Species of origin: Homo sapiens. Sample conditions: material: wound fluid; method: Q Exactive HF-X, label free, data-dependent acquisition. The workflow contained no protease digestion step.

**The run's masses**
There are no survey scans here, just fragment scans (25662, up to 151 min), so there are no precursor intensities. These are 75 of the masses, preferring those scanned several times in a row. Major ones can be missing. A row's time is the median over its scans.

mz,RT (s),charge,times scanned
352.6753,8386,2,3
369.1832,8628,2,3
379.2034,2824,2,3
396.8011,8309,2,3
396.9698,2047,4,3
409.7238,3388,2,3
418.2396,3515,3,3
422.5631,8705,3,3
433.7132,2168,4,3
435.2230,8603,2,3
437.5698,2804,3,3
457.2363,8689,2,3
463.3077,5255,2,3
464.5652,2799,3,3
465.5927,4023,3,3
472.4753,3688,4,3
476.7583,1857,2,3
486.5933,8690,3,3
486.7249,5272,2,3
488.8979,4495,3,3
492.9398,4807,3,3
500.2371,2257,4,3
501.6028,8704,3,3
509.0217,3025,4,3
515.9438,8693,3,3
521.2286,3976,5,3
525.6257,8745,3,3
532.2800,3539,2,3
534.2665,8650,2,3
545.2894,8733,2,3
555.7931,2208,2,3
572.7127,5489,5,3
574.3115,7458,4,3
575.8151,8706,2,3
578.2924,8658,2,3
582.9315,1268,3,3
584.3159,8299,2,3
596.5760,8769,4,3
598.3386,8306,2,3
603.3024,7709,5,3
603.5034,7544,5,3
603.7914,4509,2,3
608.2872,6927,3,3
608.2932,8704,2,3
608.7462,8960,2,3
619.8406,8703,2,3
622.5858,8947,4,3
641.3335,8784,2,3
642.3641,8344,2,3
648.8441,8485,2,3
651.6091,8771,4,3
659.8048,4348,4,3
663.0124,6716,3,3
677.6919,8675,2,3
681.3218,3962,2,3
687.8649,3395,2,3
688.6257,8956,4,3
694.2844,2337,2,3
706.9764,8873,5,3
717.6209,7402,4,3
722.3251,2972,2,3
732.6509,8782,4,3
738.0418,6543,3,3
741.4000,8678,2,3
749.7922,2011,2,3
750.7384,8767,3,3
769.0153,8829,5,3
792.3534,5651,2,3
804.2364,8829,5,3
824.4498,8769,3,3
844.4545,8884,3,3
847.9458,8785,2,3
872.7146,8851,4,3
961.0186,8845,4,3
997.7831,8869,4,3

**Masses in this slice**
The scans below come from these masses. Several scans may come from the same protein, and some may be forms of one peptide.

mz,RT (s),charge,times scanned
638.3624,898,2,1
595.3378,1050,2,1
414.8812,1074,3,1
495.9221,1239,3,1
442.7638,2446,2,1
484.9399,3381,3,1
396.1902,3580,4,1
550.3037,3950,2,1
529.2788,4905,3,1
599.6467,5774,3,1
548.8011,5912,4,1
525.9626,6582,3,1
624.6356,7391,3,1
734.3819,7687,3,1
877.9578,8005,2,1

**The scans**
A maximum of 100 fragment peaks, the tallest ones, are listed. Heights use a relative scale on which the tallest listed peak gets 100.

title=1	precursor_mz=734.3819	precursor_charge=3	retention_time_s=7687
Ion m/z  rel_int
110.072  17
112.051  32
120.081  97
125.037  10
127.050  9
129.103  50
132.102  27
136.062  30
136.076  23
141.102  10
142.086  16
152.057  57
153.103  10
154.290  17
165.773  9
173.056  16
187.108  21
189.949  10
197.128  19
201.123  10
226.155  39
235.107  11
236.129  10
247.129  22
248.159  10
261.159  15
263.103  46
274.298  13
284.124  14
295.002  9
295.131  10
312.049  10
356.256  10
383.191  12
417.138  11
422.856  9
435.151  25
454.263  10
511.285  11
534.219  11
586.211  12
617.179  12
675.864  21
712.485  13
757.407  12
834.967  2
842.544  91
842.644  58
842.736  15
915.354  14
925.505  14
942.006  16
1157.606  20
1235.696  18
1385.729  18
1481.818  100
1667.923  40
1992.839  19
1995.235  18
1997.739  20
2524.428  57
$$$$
Fragment annotation: y14 (1481.818) | immonium F (120.081) | y16 (1667.923) | y1 (132.102) | b4 (435.151) | y2 (247.129) | y11 (1157.606) | b2 (173.056) | internal-GPE (284.124) | y7 (757.407) | internal-GPEV (383.191) | b4-H2O (417.138) | internal-PKVEG (511.285) | b5 (534.219) | internal-PKVE (454.263)
Potential peptides:
* GDFDVSVPKVEGTLKGPEVDL [0.90]
From: Neuroblast differentiation-associated protein AHNAK (AHNAK, Q09666)

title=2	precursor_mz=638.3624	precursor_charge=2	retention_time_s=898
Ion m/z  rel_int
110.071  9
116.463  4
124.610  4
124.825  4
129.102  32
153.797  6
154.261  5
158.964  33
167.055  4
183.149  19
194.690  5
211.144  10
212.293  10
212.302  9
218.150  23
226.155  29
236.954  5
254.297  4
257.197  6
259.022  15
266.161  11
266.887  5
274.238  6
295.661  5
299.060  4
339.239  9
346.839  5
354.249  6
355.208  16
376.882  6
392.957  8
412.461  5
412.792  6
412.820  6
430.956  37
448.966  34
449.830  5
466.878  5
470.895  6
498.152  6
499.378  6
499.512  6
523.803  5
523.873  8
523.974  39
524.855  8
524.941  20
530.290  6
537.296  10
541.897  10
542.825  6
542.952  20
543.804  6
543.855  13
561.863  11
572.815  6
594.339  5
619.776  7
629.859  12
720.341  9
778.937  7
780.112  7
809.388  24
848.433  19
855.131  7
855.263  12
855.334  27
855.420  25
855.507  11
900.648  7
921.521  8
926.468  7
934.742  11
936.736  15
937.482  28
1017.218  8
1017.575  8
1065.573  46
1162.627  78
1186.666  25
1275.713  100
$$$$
Fragment annotation: precursor (1275.713) | y10 (1162.627) | y9 (1065.573) | y8 (937.482) | b10 (1186.666) | y7 (809.388) | y2 (218.150) | a2 (183.149) | y3 (355.208) | b2 (211.144) | immonium H (110.071) | b3 (339.239) | b8 (921.521) | internal-PKK (354.249) | y10-H2O++ (572.815)
Potential peptides:
* LPKKTESHHKA [0.99]
From: Histone H2A type 1-B/E (H2AC4, P04908) (or a close relative)

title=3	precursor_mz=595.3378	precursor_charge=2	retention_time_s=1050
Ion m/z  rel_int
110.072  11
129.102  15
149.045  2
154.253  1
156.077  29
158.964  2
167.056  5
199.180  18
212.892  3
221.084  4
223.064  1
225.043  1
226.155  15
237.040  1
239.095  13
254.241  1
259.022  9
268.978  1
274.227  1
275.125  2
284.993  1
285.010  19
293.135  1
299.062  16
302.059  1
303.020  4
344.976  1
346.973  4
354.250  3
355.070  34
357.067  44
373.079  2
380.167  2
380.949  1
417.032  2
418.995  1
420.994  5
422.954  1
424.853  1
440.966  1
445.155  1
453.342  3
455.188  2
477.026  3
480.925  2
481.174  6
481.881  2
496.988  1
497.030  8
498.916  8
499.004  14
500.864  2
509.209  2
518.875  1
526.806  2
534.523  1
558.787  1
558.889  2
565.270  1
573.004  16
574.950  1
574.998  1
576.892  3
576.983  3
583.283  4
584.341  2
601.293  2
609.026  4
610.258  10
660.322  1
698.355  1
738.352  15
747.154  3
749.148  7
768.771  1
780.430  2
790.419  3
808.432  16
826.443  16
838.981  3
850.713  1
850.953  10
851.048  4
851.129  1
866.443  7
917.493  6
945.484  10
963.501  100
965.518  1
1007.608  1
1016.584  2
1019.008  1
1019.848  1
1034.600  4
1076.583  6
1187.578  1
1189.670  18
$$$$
Fragment annotation: y8 (963.501) | y1 (156.077) | precursor (1189.670) | a2 (199.180) | y6 (738.352) | immonium H (110.072) | y5 (610.258) | y8-H2O (945.484) | y7 (866.443) | y9 (1076.583) | b9 (1034.600) | internal-PKK (354.250) | y4 (509.209) | y3 (380.167) | y2-H2O (275.125) | internal-TESH (455.188) | b9-H2O (1016.584) | internal-PKKTE (584.341) | y2 (293.135)
Potential peptides:
* LLPKKTESHH [0.99]
From: Histone H2A type 1-B/E (H2AC4, P04908) (or a close relative)

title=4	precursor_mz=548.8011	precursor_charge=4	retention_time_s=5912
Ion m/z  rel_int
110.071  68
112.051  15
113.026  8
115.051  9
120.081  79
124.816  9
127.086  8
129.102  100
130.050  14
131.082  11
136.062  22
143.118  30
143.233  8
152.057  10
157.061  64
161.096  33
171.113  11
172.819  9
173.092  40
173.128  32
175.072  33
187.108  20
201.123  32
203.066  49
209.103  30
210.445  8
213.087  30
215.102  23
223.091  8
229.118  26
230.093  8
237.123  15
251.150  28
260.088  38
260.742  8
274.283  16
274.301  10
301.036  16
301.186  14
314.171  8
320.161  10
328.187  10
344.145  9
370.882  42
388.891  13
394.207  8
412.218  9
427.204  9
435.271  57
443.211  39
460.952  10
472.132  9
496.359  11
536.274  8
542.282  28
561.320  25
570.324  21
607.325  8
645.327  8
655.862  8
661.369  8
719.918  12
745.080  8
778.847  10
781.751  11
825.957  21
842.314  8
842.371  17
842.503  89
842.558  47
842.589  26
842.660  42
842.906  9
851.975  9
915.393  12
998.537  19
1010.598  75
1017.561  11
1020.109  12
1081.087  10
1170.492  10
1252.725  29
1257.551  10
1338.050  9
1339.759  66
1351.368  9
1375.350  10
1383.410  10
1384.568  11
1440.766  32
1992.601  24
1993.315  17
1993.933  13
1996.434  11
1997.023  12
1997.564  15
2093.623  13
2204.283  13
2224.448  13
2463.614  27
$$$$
Fragment annotation: y1-H2O (129.102) | y10 (1010.598) | y13 (1339.759) | b4 (443.211) | y12 (1252.725) | b5 (542.282) | y11-H2O++ (561.320) | b2 (215.102) | y16++ (825.957) | y11++ (570.324) | a2 (187.108) | y3 (301.186) | y14++ (719.918) | b3 (314.171)
Potential peptides:
* VDVEVPDVSLEGPEGKLKGPK [0.99]
From: Neuroblast differentiation-associated protein AHNAK (AHNAK, Q09666)

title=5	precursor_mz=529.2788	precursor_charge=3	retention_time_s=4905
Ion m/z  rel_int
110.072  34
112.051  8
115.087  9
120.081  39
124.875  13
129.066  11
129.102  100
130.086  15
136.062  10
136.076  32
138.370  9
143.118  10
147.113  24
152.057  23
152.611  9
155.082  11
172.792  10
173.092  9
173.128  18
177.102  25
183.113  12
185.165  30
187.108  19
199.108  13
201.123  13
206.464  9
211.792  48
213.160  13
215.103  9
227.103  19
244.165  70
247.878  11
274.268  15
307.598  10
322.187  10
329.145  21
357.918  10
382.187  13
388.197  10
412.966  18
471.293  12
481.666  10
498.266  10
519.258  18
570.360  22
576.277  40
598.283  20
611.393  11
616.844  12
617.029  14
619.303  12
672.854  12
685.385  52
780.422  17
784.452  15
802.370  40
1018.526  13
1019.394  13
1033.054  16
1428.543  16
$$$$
Fragment annotation: y1-H2O (129.102) | y2 (244.165) | y6 (685.385) | b8 (802.370) | b6 (576.277) | immonium F (120.081) | a2 (177.102) | y1 (147.113) | y5 (570.360) | internal-DVN (329.145) | b5 (519.258) | y7 (784.452) | y1-NH3 (130.086) | y4 (471.293)
Potential peptides:
* GFKGEGPEVDVNLPK [0.99]
From: Neuroblast differentiation-associated protein AHNAK (AHNAK, Q09666)

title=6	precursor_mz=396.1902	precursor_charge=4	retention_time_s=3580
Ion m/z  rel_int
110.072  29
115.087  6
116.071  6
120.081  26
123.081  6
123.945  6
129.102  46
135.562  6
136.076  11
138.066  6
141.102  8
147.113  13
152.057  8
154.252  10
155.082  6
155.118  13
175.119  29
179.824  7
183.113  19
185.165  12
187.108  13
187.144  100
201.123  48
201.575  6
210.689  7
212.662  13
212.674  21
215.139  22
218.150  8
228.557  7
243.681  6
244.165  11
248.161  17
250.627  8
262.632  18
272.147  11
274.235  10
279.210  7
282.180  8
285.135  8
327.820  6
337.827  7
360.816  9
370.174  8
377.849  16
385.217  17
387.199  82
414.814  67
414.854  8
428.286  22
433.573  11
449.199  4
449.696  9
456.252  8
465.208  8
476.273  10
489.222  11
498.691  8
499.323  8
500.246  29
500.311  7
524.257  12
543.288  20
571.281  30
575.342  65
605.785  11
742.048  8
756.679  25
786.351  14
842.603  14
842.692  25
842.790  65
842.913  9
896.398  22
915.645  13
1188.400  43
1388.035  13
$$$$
Fragment annotation: y3 (387.199) | a2 (201.123) | b5 (571.281) | immonium H (110.072) | b4 (500.246) | y1 (175.119) | immonium F (120.081) | y7-H2O (896.398) | a5 (543.288) | y4++ (262.632) | b3 (385.217) | y6 (786.351) | y4 (524.257) | internal-IRDA (456.252) | y3-NH3 (370.174) | b4++ (250.627) | y8+++ (337.827) | y7-NH3++ (449.199)
Potential peptides:
* DIRDAPQDFHPDR [0.99]
From: Filamin-A (FLNA, P21333)

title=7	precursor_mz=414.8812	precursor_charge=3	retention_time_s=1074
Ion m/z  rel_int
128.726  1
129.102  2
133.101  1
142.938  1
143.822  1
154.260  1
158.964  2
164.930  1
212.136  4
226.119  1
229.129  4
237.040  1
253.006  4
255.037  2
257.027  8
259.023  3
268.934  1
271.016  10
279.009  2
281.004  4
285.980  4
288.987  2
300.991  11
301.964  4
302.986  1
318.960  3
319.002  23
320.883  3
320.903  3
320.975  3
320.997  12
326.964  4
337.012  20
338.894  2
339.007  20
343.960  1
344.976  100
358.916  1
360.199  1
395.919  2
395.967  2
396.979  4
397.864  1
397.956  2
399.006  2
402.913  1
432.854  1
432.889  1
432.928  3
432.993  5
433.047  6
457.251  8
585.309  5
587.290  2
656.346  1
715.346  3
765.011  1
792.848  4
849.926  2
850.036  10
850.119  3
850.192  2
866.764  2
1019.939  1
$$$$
Fragment annotation: y4 (457.251) | y6 (585.309) | y4++ (229.129) | b8 (715.346) | b6 (587.290) | y7 (656.346) | y3 (360.199)
Potential peptides:
* SRGASQAGAPQGR [0.90]
From: Gelsolin (GSN, P06396)

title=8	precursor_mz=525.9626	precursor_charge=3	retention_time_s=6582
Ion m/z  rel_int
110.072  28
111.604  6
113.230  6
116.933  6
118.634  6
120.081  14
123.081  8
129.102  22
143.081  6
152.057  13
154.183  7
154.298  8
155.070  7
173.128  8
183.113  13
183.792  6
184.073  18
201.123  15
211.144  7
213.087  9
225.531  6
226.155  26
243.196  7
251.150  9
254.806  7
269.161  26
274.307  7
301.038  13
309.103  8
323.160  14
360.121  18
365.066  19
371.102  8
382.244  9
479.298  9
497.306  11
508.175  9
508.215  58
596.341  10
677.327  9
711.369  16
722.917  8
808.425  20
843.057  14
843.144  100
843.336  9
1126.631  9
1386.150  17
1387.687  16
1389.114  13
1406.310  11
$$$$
Fragment annotation: immonium H (110.072) | y2 (269.161) | y7 (808.425) | y6 (711.369) | b2 (201.123) | b2-H2O (183.113) | b5 (497.306) | y5 (596.341) | internal-PDVDLH (677.327) | y3 (382.244) | b5-H2O (479.298) | y2-H2O (251.150) | a2 (173.128)
Potential peptides:
* ISAPKVTAPDVDLHL [0.99]
From: Neuroblast differentiation-associated protein AHNAK (AHNAK, Q09666)

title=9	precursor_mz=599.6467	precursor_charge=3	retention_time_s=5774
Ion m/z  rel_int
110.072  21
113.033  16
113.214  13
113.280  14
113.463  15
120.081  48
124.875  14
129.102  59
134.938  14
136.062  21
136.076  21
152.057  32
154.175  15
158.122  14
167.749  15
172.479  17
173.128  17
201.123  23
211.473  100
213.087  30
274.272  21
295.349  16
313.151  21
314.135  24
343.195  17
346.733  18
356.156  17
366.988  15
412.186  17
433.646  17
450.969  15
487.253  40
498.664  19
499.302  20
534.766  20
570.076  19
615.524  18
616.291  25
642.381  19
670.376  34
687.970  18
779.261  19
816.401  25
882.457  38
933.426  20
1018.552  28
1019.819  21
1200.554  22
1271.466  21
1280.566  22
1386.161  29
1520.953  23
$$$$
Fragment annotation: y1-H2O (129.102) | y5 (487.253) | b8 (882.457) | b6 (670.376) | y8 (816.401) | y6 (616.291) | a6 (642.381) | b3 (343.195)
Potential peptides:
* KVDVEVPDVSLEGPEGK [0.90]
From: Neuroblast differentiation-associated protein AHNAK (AHNAK, Q09666)

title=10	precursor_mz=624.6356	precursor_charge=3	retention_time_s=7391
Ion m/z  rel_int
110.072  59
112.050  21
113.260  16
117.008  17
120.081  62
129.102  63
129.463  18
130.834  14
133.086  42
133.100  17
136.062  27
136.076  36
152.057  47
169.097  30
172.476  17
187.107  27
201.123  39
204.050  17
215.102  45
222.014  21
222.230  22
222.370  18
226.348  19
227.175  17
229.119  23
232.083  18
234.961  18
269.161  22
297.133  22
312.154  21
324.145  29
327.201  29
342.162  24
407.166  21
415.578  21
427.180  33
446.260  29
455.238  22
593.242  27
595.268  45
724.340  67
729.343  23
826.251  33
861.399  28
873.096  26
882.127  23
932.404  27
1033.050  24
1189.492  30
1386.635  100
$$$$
Fragment annotation: y12 (1386.635) | y6 (724.340) | immonium H (110.072) | b2 (215.102) | internal-PDVD (427.180) | y7 (861.399) | a2 (187.107) | y13++ (729.343) | y3 (455.238) | y2 (269.161) | internal-PDV (312.154) | internal-HGPD (407.166)
Potential peptides:
* VDISAPDVDVHGPDWHL [0.90]
From: Neuroblast differentiation-associated protein AHNAK (AHNAK, Q09666)

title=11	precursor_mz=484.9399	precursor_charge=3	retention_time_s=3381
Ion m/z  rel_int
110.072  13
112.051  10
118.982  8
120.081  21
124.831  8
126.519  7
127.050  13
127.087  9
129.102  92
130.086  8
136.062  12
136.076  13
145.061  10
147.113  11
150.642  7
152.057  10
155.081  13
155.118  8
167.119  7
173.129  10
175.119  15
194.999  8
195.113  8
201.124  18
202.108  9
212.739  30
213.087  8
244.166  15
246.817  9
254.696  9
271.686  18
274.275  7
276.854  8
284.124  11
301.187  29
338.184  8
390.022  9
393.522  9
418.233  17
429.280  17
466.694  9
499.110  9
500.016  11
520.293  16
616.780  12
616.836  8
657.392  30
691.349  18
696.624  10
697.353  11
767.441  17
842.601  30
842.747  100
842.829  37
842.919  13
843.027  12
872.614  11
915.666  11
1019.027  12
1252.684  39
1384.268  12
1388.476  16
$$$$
Fragment annotation: y1-H2O (129.102) | y6 (657.392) | y3 (301.187) | y5++ (271.686) | y4 (429.280) | y10++ (520.293) | y2 (244.166) | y1 (147.113) | b7 (697.353) | a2 (145.061) | y1-NH3 (130.086)
Potential peptides:
* GDLKGPEVDIKGPK [0.50]
* GDLKGPEVDLKGPK [0.50]
From: Neuroblast differentiation-associated protein AHNAK (AHNAK, Q09666)

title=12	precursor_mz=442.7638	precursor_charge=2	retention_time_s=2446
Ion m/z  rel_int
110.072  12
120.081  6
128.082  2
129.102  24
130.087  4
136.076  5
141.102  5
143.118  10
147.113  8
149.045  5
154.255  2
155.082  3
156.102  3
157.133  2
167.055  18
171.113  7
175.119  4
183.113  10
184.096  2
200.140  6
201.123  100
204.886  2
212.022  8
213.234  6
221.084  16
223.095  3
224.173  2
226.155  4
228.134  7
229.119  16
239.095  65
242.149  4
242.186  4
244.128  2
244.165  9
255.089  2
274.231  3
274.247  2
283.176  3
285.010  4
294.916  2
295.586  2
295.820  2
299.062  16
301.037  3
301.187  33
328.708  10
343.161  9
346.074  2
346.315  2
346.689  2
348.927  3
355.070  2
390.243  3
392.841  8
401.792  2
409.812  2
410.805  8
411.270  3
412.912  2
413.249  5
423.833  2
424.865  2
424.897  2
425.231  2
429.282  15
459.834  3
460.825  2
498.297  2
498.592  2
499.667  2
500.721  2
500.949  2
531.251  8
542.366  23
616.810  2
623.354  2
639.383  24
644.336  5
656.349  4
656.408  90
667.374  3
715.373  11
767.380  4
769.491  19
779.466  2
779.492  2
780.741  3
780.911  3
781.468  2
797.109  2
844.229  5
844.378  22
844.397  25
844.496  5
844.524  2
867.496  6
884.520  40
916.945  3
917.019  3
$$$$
Fragment annotation: a2 (201.123) | y6 (656.408) | precursor (884.520) | y3 (301.187) | y6-NH3 (639.383) | y1-H2O (129.102) | y5 (542.366) | y7 (769.491) | b2 (229.119) | y4 (429.282) | y6++ (328.708) | y2 (244.165) | b3 (343.161) | y1 (147.113) | internal-LN (228.134) | internal-LN-CO (200.140) | internal-NLKG (413.249) | y2-H2O (226.155) | internal-LK (242.186) | y1-NH3 (130.087) | y3-H2O (283.176) | internal-GP (155.082) | y4-H2O (411.270) | b6-H2O (623.354)
Potential peptides:
* DLNLKGPK [0.98]
From: Neuroblast differentiation-associated protein AHNAK (AHNAK, Q09666)

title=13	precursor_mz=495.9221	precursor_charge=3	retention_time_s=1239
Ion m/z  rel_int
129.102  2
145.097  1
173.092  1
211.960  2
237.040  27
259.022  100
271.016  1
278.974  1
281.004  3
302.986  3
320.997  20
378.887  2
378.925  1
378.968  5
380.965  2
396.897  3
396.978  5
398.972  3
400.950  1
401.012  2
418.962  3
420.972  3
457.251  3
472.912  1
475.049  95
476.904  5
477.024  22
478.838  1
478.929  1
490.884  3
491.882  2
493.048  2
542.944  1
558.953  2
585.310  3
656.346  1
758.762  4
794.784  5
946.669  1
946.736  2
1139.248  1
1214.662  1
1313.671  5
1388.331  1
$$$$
Relative to scan 7, this peptide measures about 243.12 Da heavier. Recurring here: that scan's y4, y6 and y7.
Fragment annotation: y14 (1313.671) | y6 (585.310) | y4 (457.251) | y7 (656.346) | b2 (173.092) | a2 (145.097)
Potential peptides:
* ATASRGASQAGAPQGR [0.90]
From: Gelsolin (GSN, P06396)

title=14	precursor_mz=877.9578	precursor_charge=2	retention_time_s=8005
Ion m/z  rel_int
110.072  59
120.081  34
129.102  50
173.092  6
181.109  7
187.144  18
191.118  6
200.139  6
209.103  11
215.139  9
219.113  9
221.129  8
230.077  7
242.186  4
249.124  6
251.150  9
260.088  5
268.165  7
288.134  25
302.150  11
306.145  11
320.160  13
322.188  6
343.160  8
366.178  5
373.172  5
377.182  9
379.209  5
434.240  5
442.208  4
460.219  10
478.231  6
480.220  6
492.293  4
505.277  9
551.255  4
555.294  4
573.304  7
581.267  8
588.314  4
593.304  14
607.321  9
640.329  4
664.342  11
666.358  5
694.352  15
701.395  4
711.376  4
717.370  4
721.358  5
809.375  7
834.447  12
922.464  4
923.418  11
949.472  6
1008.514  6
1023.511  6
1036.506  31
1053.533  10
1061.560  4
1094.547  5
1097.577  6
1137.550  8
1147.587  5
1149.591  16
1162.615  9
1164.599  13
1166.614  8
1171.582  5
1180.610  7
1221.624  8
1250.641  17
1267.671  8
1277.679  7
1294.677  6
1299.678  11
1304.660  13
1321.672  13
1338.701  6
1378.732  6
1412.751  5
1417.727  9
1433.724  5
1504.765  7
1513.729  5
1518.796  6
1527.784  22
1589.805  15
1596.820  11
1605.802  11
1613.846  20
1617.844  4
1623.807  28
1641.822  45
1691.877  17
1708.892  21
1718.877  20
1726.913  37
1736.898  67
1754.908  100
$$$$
Fragment annotation: precursor (1754.908) | immonium H (110.072) | y17 (1641.822) | immonium F (120.081) | b10 (1036.506) | y17-H2O (1623.807) | b17 (1589.805) | b6 (593.304) | y9 (834.447) | y13 (1299.678) | y12 (1162.615) | y2-H2O (219.113) | b4 (343.160) | internal-GDG (230.077) | a10 (1008.514) | b16 (1518.796) | y14 (1412.751)
Potential peptides:
* LGDGLHNLTDGLAIGAAF [0.85]
From: Zinc transporter ZIP5 (SLC39A5, Q6ZMH5)

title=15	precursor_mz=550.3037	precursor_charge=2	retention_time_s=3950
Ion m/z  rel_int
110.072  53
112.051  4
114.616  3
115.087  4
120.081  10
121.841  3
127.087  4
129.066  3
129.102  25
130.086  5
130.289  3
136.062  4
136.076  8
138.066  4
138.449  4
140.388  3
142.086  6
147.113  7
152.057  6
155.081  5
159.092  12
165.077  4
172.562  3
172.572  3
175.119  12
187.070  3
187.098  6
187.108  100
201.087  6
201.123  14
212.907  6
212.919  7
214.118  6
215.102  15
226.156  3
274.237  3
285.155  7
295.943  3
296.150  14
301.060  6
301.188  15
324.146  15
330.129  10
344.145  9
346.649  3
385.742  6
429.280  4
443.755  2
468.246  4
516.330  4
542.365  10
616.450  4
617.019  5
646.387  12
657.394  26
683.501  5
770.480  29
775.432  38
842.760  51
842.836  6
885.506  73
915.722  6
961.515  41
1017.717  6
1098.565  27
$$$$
Fragment annotation: a2 (187.108) | y8 (885.506) | y7 (770.480) | y6 (657.394) | y1-H2O (129.102) | y3 (301.188) | b2 (215.102) | b3 (330.129) | y5 (542.365) | internal-DLD (344.145) | y1 (147.113) | y7++ (385.742) | y1-NH3 (130.086) | b9-H2O++ (468.246) | y4 (429.280) | y2-H2O (226.156)
Potential peptides:
* DVDLDLKGPK [0.99]
From: Neuroblast differentiation-associated protein AHNAK (AHNAK, Q09666)

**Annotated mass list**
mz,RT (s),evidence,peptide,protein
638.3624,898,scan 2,LPKKTESHHKA,H2AC4 (or a close relative)
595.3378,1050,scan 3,LLPKKTESHH,H2AC4 (or a close relative)
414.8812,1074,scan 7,SRGASQAGAPQGR,GSN
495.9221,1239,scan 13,ATASRGASQAGAPQGR,GSN
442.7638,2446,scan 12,DLNLKGPK,AHNAK
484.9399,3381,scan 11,GDLKGPEVDIKGPK (I or L uncertain),AHNAK
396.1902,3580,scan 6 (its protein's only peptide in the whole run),DIRDAPQDFHPDR,FLNA (rests on one peptide)
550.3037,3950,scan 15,DVDLDLKGPK,AHNAK
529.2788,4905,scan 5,GFKGEGPEVDVNLPK,AHNAK
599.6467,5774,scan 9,KVDVEVPDVSLEGPEGK,AHNAK
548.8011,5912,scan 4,VDVEVPDVSLEGPEGKLKGPK,AHNAK
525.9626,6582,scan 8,ISAPKVTAPDVDLHL,AHNAK
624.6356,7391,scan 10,VDISAPDVDVHGPDWHL,AHNAK
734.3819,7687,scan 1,GDFDVSVPKVEGTLKGPEVDL,AHNAK
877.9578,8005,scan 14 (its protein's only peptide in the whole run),LGDGLHNLTDGLAIGAAF,SLC39A5 (rests on one peptide)

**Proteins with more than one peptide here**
- Scans 1, 4, 5, 8, 9, 10, 11, 12 and 15: 9 peptides of Neuroblast differentiation-associated protein AHNAK (AHNAK, Q09666). These scans cover residues 1071-1080, 1289-1310, 1329-1336, 1364-1380, 2255-2269, 2606-2619, 4865-4885 and 4911-4925 of its 5890 residues.
- Scans 2 and 3: 2 peptides of Histone H2A type 1-B/E (H2AC4, P04908). These scans cover residues 116-127 of its 130 residues. Each could also come from a close relative.
- Scans 7 and 13: 2 peptides of Gelsolin (GSN, P06396). These scans cover residues 28-43 of its 782 residues.